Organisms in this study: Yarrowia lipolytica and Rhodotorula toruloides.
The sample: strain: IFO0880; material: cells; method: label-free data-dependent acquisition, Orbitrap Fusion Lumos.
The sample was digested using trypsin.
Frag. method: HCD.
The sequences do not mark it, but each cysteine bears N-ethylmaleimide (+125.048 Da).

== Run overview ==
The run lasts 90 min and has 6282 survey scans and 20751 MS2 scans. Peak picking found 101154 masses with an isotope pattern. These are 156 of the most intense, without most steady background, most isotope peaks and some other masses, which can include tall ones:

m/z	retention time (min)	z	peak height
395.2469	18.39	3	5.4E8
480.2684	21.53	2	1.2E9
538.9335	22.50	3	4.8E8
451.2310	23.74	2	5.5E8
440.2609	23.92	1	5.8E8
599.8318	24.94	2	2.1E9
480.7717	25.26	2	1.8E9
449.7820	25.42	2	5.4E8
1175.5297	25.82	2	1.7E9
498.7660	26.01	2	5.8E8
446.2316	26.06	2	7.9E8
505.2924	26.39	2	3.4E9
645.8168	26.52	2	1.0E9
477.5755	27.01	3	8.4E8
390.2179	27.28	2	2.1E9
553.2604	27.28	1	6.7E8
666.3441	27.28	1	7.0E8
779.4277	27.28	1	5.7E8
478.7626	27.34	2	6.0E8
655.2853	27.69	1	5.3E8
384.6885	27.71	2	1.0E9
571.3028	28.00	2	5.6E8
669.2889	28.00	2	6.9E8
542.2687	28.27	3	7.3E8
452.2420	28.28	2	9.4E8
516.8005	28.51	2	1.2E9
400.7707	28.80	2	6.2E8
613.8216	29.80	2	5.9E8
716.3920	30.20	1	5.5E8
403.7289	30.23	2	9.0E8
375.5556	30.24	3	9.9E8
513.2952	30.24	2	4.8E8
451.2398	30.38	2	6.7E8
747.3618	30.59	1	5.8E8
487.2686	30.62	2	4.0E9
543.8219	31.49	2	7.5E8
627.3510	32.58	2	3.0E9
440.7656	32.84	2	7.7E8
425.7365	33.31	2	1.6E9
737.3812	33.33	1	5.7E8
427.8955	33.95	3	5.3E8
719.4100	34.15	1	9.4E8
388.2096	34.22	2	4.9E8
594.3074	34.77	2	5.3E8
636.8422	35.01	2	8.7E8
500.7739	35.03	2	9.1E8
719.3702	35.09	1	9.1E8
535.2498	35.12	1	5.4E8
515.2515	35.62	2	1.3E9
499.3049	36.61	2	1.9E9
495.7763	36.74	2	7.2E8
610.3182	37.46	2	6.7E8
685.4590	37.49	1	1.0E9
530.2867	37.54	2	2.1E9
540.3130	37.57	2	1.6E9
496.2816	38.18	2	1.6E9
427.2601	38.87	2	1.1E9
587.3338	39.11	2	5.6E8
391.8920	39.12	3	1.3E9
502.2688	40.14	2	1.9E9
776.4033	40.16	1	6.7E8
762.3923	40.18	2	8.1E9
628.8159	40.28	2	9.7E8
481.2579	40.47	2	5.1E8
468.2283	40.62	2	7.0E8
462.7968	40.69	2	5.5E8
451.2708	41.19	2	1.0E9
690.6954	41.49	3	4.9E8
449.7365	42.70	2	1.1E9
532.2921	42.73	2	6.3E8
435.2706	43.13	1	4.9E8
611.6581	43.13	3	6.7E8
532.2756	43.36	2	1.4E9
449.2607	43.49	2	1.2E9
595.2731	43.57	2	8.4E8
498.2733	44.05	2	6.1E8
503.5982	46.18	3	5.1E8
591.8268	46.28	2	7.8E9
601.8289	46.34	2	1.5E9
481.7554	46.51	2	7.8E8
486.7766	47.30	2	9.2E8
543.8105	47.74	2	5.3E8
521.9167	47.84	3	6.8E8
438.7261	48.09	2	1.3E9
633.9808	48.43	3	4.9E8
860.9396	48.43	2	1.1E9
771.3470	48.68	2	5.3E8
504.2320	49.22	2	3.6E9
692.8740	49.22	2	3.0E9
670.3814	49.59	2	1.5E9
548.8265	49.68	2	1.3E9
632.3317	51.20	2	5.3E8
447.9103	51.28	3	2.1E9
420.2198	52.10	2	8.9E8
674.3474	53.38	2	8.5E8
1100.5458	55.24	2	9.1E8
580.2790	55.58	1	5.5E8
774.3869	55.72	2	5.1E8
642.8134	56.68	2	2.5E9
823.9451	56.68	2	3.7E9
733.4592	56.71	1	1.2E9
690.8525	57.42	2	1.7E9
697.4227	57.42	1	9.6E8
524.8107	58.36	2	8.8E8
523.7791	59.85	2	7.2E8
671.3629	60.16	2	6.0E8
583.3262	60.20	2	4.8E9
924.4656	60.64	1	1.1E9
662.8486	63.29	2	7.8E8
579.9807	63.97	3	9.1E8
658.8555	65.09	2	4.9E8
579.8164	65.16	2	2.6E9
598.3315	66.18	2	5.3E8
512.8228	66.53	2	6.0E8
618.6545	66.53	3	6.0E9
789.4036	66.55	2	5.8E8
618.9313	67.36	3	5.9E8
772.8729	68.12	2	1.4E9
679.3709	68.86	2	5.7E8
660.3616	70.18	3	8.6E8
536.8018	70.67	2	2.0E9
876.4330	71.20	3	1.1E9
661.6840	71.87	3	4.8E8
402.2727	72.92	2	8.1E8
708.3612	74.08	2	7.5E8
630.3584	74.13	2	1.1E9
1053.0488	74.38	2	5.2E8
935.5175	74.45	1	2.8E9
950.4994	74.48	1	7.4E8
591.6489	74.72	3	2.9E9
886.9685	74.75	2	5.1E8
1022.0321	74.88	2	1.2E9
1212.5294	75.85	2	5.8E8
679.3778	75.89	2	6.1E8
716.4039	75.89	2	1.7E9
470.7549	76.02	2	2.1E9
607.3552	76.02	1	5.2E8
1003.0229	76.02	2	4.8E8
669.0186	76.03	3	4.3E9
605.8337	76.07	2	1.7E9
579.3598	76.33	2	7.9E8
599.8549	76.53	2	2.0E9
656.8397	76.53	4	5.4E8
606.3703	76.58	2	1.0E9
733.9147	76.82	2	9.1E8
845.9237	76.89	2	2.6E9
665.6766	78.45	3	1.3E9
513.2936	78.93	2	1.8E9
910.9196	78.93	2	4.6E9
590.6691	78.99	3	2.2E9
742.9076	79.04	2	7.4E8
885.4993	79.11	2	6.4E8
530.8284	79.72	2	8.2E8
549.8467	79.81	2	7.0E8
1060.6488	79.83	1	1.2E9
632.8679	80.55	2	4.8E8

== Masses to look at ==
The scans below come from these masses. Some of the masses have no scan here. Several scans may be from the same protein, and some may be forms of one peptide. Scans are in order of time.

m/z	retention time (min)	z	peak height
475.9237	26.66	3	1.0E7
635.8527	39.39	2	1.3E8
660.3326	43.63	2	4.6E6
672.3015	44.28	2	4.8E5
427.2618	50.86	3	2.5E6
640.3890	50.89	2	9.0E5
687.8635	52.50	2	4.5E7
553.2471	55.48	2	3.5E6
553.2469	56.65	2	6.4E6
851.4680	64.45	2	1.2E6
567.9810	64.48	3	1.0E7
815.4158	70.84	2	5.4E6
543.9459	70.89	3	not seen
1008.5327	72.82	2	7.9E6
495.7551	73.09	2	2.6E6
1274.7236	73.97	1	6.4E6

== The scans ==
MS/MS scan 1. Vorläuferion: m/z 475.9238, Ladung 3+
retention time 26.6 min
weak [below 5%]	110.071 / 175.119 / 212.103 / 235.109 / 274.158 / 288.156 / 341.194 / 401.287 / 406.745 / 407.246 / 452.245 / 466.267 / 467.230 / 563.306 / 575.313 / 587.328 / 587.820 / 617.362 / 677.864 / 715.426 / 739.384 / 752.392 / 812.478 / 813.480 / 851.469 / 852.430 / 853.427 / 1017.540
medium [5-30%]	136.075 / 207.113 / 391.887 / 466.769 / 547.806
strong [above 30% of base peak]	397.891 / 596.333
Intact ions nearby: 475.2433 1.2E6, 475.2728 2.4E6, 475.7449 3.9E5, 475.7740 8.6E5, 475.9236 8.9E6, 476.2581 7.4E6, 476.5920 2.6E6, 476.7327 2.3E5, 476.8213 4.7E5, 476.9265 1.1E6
First choice: AYPSRPHSEILR
ID confidence: firm, 99%
Next best: none close
Source protein: BY PROTMAP: gi|472587257|gb|EMS24756.1| ABC transporter [Rhodosporidium toruloides NP11] gi|647401184|emb|CDR47255.1| RHTO0S14e01134g1_1 [Rhodosporidium toruloides] (FGENESH: predicted gene_2.547, A0A0K3CA36)
Fragment ions: 175.119 [y_1] | 401.287 [y_3] | 617.362 [y_5] | 851.469 [y_7] | 547.806 [y_9++] | 596.333 [y_10++] | 397.891 [y_10+++] | 677.864 [y_11++] | 452.245 [y_11+++] | 235.109 [b_2] | 587.328 [y_10-H2O++] | 587.820 [y_10-NH3++] | 207.113 [a_2] | 341.194 [internal PSR] | 110.071 [imm(H)] | 136.075 [imm(Y)]

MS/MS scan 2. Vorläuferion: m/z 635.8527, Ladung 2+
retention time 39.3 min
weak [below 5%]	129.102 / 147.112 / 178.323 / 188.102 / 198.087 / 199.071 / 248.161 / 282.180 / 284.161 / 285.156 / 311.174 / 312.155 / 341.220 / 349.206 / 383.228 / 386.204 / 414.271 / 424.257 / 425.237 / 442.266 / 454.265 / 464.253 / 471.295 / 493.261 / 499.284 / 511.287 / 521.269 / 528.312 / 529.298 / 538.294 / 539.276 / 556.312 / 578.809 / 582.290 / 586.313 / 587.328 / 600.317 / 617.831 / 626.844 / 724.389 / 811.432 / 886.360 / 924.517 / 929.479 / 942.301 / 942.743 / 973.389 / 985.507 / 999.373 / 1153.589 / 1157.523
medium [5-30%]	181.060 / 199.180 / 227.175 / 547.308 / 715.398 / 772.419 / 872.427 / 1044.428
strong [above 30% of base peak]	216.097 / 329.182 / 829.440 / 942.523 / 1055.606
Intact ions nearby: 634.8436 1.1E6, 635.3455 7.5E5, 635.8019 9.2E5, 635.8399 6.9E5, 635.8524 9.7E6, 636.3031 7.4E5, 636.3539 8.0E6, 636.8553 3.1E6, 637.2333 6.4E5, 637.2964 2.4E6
First choice: SQLLGGPAPTTTK
ID confidence: firm, 99%
Next best: none close
Source protein: BY PROTMAP: gi|472587257|gb|EMS24756.1| ABC transporter [Rhodosporidium toruloides NP11] gi|647401184|emb|CDR47255.1| RHTO0S14e01134g1_1 [Rhodosporidium toruloides] (FGENESH: predicted gene_2.547, A0A0K3CA36)
Fragment ions: 147.112 [y_1] | 248.161 [y_2] | 349.206 [y_3] | 547.308 [y_5] | 715.398 [y_7] | 772.419 [y_8] | 829.440 [y_9] | 942.523 [y_10] | 1055.606 [y_11] | 528.312 [y_11++] | 216.097 [b_2] | 329.182 [b_3] | 442.266 [b_4] | 499.284 [b_5] | 556.312 [b_6] | 129.102 [y_1-H2O] | 529.298 [y_5-H2O] | 811.432 [y_9-H2O] | 924.517 [y_10-H2O] | 198.087 [b_2-H2O] | 199.071 [b_2-NH3] | 311.174 [b_3-H2O] | 312.155 [b_3-NH3] | 424.257 [b_4-H2O] | 425.237 [b_4-NH3] | 538.294 [b_6-H2O] | 539.276 [b_6-NH3] | 188.102 [a_2] | 414.271 [a_4] | 471.295 [a_5] | 626.844 [precursor-H2O++] | 199.180 [internal LL-CO] | 227.175 [internal LL] | 341.220 [internal LLGG]

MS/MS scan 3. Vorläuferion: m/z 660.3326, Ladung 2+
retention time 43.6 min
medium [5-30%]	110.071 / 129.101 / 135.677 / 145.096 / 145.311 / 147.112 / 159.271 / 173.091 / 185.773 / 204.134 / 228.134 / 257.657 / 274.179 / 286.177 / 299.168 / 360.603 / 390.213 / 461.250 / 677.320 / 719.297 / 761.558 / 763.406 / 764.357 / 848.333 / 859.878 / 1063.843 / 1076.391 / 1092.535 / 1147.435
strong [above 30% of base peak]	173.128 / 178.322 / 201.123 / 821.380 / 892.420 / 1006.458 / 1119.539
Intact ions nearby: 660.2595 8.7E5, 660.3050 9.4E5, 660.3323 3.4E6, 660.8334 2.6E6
First choice: TVINAGSTDAWGK
ID confidence: firm, 99%
Next best: none close
Source protein: Pyridoxal phosphate-dependent transferase (FGENESH: predicted gene_8.130, A0A0K3CFD0)
Fragment ions: 147.112 [y_1] | 204.134 [y_2] | 390.213 [y_3] | 461.250 [y_4] | 677.320 [y_6] | 764.357 [y_7] | 821.380 [y_8] | 892.420 [y_9] | 1006.458 [y_10] | 1119.539 [y_11] | 201.123 [b_2] | 129.101 [y_1-H2O] | 173.128 [a_2] | 228.134 [internal IN] | 299.168 [internal INA]

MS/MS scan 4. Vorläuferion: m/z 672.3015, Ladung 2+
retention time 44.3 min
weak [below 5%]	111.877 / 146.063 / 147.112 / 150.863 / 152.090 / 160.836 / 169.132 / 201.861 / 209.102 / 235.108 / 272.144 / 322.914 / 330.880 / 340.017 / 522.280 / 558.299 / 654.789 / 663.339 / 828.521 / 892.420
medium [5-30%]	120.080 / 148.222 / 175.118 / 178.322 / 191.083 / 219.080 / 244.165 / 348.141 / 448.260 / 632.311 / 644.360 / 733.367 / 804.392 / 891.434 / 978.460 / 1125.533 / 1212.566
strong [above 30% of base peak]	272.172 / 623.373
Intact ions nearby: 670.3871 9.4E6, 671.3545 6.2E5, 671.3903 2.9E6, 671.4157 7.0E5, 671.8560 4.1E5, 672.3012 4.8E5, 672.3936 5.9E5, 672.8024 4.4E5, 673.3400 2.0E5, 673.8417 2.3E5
First choice: MSFSSATPEQMK
ID confidence: firm, 99%
Next best: none close
Source protein: Pyridoxal phosphate-dependent transferase (FGENESH: predicted gene_8.130, A0A0K3CFD0)
Fragment ions: 147.112 [y_1] | 632.311 [y_5] | 733.367 [y_6] | 804.392 [y_7] | 891.434 [y_8] | 978.460 [y_9] | 1125.533 [y_10] | 1212.566 [y_11] | 219.080 [b_2] | 348.141 [b_3-H2O] | 191.083 [a_2] | 120.080 [imm(F)]

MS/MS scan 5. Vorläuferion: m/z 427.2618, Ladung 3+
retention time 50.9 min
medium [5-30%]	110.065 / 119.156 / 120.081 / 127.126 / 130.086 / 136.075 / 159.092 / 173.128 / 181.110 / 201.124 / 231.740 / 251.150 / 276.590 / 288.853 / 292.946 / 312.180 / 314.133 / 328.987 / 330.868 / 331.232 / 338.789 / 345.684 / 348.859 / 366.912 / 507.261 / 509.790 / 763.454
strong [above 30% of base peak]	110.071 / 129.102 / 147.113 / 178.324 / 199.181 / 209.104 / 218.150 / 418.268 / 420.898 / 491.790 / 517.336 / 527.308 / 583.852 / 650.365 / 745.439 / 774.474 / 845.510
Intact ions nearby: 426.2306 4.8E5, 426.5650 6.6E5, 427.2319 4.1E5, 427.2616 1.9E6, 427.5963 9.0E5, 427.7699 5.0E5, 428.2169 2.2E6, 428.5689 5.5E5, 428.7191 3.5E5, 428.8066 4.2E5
First choice: LIAHAGSLVSLAK
ID confidence: firm, 99%
Next best: none close
Source protein: Nucleolar protein 58 (AAT19DRAFT_9225, A0A2T0AJG6)
Fragment ions: 147.113 [y_1] | 218.150 [y_2] | 331.232 [y_3] | 418.268 [y_4] | 517.336 [y_5] | 774.474 [y_8] | 845.510 [y_9] | 491.790 [y_10++] | 527.308 [y_11++] | 583.852 [y_12++] | 650.365 [b_7] | 763.454 [b_8] | 129.102 [y_1-H2O] | 130.086 [y_1-NH3] | 201.124 [y_2-NH3] | 745.439 [b_8-H2O] | 199.181 [a_2] | 181.110 [internal AH-CO] | 209.104 [internal AH] | 110.071 [imm(H)]

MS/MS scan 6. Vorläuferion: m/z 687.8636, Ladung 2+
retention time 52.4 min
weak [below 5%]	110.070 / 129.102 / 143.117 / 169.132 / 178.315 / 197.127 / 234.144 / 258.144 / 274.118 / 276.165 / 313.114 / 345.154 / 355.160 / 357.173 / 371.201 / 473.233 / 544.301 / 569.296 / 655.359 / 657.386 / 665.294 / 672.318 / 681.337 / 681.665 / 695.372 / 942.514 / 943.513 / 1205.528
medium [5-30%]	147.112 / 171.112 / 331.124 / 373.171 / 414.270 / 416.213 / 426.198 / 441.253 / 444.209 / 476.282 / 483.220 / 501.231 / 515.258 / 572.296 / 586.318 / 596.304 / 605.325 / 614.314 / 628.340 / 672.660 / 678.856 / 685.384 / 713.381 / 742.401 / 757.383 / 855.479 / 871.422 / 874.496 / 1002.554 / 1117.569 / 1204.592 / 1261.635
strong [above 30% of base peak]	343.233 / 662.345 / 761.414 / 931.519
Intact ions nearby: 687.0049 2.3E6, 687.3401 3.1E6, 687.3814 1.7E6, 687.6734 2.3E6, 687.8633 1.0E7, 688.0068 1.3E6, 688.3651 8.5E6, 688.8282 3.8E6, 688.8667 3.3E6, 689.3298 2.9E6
First choice: LGSDAGIVGESLTR
ID confidence: firm, 99%
Next best: none close
Source protein: BY PROTMAP: gi|472587257|gb|EMS24756.1| ABC transporter [Rhodosporidium toruloides NP11] gi|647401184|emb|CDR47255.1| RHTO0S14e01134g1_1 [Rhodosporidium toruloides] (FGENESH: predicted gene_2.547, A0A0K3CA36)
Fragment ions: 276.165 [y_2] | 476.282 [y_4] | 605.325 [y_5] | 662.345 [y_6] | 761.414 [y_7] | 874.496 [y_8] | 931.519 [y_9] | 1002.554 [y_10] | 1261.635 [y_13] | 171.112 [b_2] | 258.144 [b_3] | 373.171 [b_4] | 444.209 [b_5] | 501.231 [b_6] | 614.314 [b_7] | 713.381 [b_8] | 355.160 [b_4-H2O] | 426.198 [b_5-H2O] | 483.220 [b_6-H2O] | 596.304 [b_7-H2O] | 695.372 [b_8-H2O] | 143.117 [a_2] | 416.213 [a_5] | 473.233 [a_6] | 586.318 [a_7] | 685.384 [a_8] | 678.856 [precursor-H2O++] | 331.124 [internal GSDA] | 357.173 [internal DAGI]

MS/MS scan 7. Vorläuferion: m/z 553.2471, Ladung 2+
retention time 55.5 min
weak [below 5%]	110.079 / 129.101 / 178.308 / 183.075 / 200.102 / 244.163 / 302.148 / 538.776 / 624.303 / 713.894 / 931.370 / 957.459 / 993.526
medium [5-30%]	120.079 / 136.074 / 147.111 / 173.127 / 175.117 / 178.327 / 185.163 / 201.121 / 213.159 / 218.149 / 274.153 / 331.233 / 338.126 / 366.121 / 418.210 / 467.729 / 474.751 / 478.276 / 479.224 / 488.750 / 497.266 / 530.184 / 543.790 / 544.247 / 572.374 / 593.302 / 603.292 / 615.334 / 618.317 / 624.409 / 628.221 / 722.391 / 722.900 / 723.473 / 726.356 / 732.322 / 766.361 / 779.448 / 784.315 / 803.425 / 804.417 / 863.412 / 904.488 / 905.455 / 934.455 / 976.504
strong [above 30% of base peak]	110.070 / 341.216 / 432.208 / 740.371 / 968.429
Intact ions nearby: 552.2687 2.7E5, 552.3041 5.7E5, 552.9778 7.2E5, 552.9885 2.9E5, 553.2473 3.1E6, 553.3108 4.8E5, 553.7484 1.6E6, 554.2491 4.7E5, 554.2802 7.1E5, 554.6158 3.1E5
First choice: HCFDGVFR
ID confidence: firm, 99%
Next best: none close
Source protein: Mitochondrial dicarboxylate carrier (FGENESH: predicted gene_4.5, A0A0K3CBX0)
Fragment ions: 175.117 [y_1] | 478.276 [y_4] | 593.302 [y_5] | 740.371 [y_6] | 968.429 [y_7] | 366.121 [b_2] | 628.221 [b_4] | 784.315 [b_6] | 931.370 [b_7] | 338.126 [a_2] | 544.247 [precursor-H2O++] | 110.070 [imm(H)] | 120.079 [imm(F)]

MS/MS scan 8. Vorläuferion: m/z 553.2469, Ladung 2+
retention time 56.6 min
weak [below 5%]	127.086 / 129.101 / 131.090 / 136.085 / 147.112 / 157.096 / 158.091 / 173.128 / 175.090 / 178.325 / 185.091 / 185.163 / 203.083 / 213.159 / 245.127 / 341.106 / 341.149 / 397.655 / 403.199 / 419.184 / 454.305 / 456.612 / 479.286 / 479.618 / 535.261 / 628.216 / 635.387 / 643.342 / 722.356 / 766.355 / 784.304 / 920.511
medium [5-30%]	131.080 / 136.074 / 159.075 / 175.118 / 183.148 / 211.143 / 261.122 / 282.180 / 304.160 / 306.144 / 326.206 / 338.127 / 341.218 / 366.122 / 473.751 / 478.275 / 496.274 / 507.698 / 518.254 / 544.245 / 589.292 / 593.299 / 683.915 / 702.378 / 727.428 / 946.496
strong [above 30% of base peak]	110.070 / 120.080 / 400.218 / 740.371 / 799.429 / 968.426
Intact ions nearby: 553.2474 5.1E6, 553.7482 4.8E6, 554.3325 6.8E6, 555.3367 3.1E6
The same precursor as scan 7. Recurring here: that scan's b_2, b_4, b_6, y_1, y_4, y_5, y_6 and y_7.
First choice: HCFDGVFR
ID confidence: firm, 99%
Next best: none close
Source protein: Mitochondrial dicarboxylate carrier (FGENESH: predicted gene_4.5, A0A0K3CBX0)
Fragment ions: 175.118 [y_1] | 478.275 [y_4] | 593.299 [y_5] | 740.371 [y_6] | 968.426 [y_7] | 366.122 [b_2] | 628.216 [b_4] | 784.304 [b_6] | 158.091 [y_1-NH3] | 722.356 [y_6-H2O] | 338.127 [a_2] | 544.245 [precursor-H2O++] | 110.070 [imm(H)] | 120.080 [imm(F)]

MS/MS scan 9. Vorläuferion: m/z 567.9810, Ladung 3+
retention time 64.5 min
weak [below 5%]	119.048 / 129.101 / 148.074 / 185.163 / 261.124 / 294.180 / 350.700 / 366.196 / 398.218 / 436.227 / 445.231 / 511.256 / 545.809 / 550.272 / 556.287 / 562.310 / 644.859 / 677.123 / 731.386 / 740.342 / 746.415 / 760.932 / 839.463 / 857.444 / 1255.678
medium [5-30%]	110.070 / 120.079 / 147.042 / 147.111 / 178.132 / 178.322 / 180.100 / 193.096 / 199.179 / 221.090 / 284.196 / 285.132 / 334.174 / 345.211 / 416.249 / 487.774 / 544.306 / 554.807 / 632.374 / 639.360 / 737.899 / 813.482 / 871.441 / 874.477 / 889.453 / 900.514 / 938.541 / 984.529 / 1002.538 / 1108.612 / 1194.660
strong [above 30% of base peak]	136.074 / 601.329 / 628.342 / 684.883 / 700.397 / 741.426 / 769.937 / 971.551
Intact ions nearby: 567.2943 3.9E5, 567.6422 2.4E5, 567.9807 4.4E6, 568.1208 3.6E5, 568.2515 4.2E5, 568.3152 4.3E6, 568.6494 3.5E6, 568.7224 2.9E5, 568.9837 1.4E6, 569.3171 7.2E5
First choice: YGLIFHASLVGQAPTK
ID confidence: firm, 99%
Next best: none close
Source protein: Nucleolar protein 58 (AAT19DRAFT_9225, A0A2T0AJG6)
Fragment ions: 147.111 [y_1] | 345.211 [y_3] | 416.249 [y_4] | 544.306 [y_5] | 601.329 [y_6] | 700.397 [y_7] | 350.700 [y_7++] | 813.482 [y_8] | 900.514 [y_9] | 971.551 [y_10] | 1108.612 [y_11] | 554.807 [y_11++] | 1255.678 [y_12] | 628.342 [y_12++] | 684.883 [y_13++] | 741.426 [y_14++] | 769.937 [y_15++] | 221.090 [b_2] | 334.174 [b_3] | 731.386 [b_6] | 366.196 [b_6++] | 889.453 [b_8] | 445.231 [b_8++] | 1002.538 [b_9] | 129.101 [y_1-H2O] | 760.932 [y_15-H2O++] | 871.441 [b_8-H2O] | 436.227 [b_8-H2O++] | 984.529 [b_9-H2O] | 193.096 [a_2] | 562.310 [precursor-NH3+++] | 284.196 [internal GLI] | 285.132 [internal FH] | 398.218 [internal IFH] | 110.070 [imm(H)] | 120.079 [imm(F)] | 136.074 [imm(Y)]

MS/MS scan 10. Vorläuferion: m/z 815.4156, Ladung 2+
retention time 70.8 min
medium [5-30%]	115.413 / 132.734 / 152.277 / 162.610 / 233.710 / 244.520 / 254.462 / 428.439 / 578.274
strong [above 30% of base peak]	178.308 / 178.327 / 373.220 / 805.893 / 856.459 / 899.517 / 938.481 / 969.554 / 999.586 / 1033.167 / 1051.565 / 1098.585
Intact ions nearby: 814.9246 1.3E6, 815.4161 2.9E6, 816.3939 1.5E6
First choice: DLATMELGLSHSLSR
ID confidence: tentative, 60%
Next best: none close
Source protein: Nucleolar protein 58 (AAT19DRAFT_9225, A0A2T0AJG6), if the peptide is right
Fragment ions: 856.459 [y_8] | 969.554 [y_9] | 1098.585 [y_10]

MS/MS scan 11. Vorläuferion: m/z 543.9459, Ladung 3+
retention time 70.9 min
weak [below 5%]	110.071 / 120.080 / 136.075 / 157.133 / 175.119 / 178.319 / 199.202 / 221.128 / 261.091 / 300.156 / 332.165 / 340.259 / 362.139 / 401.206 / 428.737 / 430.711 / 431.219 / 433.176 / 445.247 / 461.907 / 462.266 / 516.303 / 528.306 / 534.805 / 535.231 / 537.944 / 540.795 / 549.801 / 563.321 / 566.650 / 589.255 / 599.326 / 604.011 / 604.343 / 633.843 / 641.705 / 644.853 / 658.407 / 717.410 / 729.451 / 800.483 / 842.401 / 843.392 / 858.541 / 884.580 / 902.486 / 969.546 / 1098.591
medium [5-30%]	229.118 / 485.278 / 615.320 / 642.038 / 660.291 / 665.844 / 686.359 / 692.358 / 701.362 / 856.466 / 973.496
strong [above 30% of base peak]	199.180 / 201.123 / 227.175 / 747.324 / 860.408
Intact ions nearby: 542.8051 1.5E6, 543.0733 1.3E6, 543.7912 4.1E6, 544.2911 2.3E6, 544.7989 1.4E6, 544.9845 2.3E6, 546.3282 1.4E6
First choice: DLATMELGLSHSLSR
ID confidence: firm, 99%
Next best: none close
Source protein: Nucleolar protein 58 (AAT19DRAFT_9225, A0A2T0AJG6)
Fragment ions: 175.119 [y_1] | 462.266 [y_4] | 599.326 [y_5] | 686.359 [y_6] | 856.466 [y_8] | 428.737 [y_8++] | 969.546 [y_9] | 485.278 [y_9++] | 1098.591 [y_10] | 549.801 [y_10++] | 615.320 [y_11++] | 665.844 [y_12++] | 701.362 [y_13++] | 229.118 [b_2] | 300.156 [b_3] | 401.206 [b_4] | 540.795 [y_10-H2O++] | 692.358 [y_13-H2O++] | 201.123 [a_2] | 537.944 [precursor-H2O+++] | 362.139 [internal TME] | 433.176 [internal ATME] | 110.071 [imm(H)]

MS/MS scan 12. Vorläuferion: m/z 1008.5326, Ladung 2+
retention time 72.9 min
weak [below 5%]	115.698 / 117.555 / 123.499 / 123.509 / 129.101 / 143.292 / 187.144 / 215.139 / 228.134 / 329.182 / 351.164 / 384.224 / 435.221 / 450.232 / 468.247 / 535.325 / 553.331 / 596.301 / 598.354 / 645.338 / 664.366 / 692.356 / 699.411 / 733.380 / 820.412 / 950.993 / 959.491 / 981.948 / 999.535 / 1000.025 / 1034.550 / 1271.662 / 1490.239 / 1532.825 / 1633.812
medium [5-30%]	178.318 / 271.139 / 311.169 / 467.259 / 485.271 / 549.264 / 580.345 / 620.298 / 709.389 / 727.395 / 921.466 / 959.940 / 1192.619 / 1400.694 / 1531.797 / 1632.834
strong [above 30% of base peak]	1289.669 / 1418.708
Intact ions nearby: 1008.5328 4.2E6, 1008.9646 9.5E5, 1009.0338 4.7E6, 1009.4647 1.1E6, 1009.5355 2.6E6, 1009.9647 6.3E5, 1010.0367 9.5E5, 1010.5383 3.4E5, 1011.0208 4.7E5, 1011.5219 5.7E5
First choice: GVNLTIEPGTITSIAGGSGSGK
ID confidence: firm, 99%
Next best: none close
Source protein: BY PROTMAP: gi|472587257|gb|EMS24756.1| ABC transporter [Rhodosporidium toruloides NP11] gi|647401184|emb|CDR47255.1| RHTO0S14e01134g1_1 [Rhodosporidium toruloides] (FGENESH: predicted gene_2.547, A0A0K3CA36)
Fragment ions: 435.221 [y_5] | 549.264 [y_7] | 620.298 [y_8] | 733.380 [y_9] | 820.412 [y_10] | 921.466 [y_11] | 1034.550 [y_12] | 1192.619 [y_14] | 1289.669 [y_15] | 645.338 [y_15++] | 1418.708 [y_16] | 1531.797 [y_17] | 1632.834 [y_18] | 271.139 [b_3] | 384.224 [b_4] | 485.271 [b_5] | 598.354 [b_6] | 727.395 [b_7] | 1271.662 [y_15-H2O] | 1400.694 [y_16-H2O] | 467.259 [b_5-H2O] | 468.247 [b_5-NH3] | 580.345 [b_6-H2O] | 709.389 [b_7-H2O] | 129.101 [a_2] | 999.535 [precursor-H2O++] | 1000.025 [precursor-NH3++] | 187.144 [internal LT-CO] | 215.139 [internal LT] | 228.134 [internal NL] | 311.169 [internal NLT-H2O] | 329.182 [internal NLT]

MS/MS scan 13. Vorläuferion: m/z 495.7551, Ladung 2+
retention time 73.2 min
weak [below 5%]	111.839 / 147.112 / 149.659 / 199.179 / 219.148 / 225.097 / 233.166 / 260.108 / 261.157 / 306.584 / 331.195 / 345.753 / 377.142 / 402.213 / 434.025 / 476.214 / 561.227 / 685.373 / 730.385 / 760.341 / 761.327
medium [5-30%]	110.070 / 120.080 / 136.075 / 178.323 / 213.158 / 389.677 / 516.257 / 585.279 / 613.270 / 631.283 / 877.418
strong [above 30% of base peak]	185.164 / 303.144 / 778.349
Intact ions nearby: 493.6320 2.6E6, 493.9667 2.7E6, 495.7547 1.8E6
First choice: LVFDNVHF
ID confidence: firm, 99%
Next best: none close
Source protein: BY PROTMAP: gi|472587257|gb|EMS24756.1| ABC transporter [Rhodosporidium toruloides NP11] gi|647401184|emb|CDR47255.1| RHTO0S14e01134g1_1 [Rhodosporidium toruloides] (FGENESH: predicted gene_2.547, A0A0K3CA36)
Fragment ions: 303.144 [y_2] | 402.213 [y_3] | 516.257 [y_4] | 631.283 [y_5] | 778.349 [y_6] | 389.677 [y_6++] | 877.418 [y_7] | 213.158 [b_2] | 613.270 [y_5-H2O] | 760.341 [y_6-H2O] | 761.327 [y_6-NH3] | 185.164 [a_2] | 377.142 [internal FDN] | 476.214 [internal VFDN] | 110.070 [imm(H)] | 120.080 [imm(F)]

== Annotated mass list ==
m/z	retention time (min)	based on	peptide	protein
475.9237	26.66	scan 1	AYPSRPHSEILR	BY PROTMAP: gi|472587257|gb|EMS24756.1| ABC transporter [Rhodosporidium toruloides NP11] gi|647401184|emb|CDR47255.1| RHTO0S14e01134g1_1 [Rhodosporidium toruloides] (A0A0K3CA36)
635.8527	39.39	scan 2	SQLLGGPAPTTTK	BY PROTMAP: gi|472587257|gb|EMS24756.1| ABC transporter [Rhodosporidium toruloides NP11] gi|647401184|emb|CDR47255.1| RHTO0S14e01134g1_1 [Rhodosporidium toruloides] (A0A0K3CA36)
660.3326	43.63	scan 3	TVINAGSTDAWGK	Pyridoxal phosphate-dependent transferase (A0A0K3CFD0)
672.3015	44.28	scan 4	MSFSSATPEQMK	Pyridoxal phosphate-dependent transferase (A0A0K3CFD0)
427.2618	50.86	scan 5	LIAHAGSLVSLAK	Nucleolar protein 58 (A0A2T0AJG6)
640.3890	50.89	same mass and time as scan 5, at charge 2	LIAHAGSLVSLAK	Nucleolar protein 58 (A0A2T0AJG6)
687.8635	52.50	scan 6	LGSDAGIVGESLTR	BY PROTMAP: gi|472587257|gb|EMS24756.1| ABC transporter [Rhodosporidium toruloides NP11] gi|647401184|emb|CDR47255.1| RHTO0S14e01134g1_1 [Rhodosporidium toruloides] (A0A0K3CA36)
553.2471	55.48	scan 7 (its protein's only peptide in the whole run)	HCFDGVFR	Mitochondrial dicarboxylate carrier (A0A0K3CBX0) (rests on one peptide)
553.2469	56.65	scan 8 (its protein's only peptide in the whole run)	HCFDGVFR	Mitochondrial dicarboxylate carrier (A0A0K3CBX0) (rests on one peptide)
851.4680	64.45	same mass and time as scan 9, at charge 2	YGLIFHASLVGQAPTK	Nucleolar protein 58 (A0A2T0AJG6)
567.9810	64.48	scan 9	YGLIFHASLVGQAPTK	Nucleolar protein 58 (A0A2T0AJG6)
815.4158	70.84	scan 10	DLATMELGLSHSLSR (uncertain)	Nucleolar protein 58 (A0A2T0AJG6), if the peptide is right
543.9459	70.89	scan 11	DLATMELGLSHSLSR	Nucleolar protein 58 (A0A2T0AJG6)
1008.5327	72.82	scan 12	GVNLTIEPGTITSIAGGSGSGK	BY PROTMAP: gi|472587257|gb|EMS24756.1| ABC transporter [Rhodosporidium toruloides NP11] gi|647401184|emb|CDR47255.1| RHTO0S14e01134g1_1 [Rhodosporidium toruloides] (A0A0K3CA36)
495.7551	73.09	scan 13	LVFDNVHF	BY PROTMAP: gi|472587257|gb|EMS24756.1| ABC transporter [Rhodosporidium toruloides NP11] gi|647401184|emb|CDR47255.1| RHTO0S14e01134g1_1 [Rhodosporidium toruloides] (A0A0K3CA36)
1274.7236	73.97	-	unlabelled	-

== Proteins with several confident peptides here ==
- Scans 1, 2, 6, 12 and 13: 5 peptides of BY PROTMAP: gi|472587257|gb|EMS24756.1| ABC transporter [Rhodosporidium toruloides NP11] gi|647401184|emb|CDR47255.1| RHTO0S14e01134g1_1 [Rhodosporidium toruloides] (FGENESH: predicted gene_2.547, A0A0K3CA36). These scans cover residues 280-293, 499-540 and 736-748 of its 757 residues.
- Scans 3 and 4: 2 peptides of Pyridoxal phosphate-dependent transferase (FGENESH: predicted gene_8.130, A0A0K3CFD0). These scans cover residues 192-204 and 575-586 of its 602 residues.
- Scans 5, 9 and 11: 3 peptides of Nucleolar protein 58 (AAT19DRAFT_9225, A0A2T0AJG6). These scans cover residues 143-157, 307-319 and 347-362 of its 553 residues. Scan 10 may belong here too.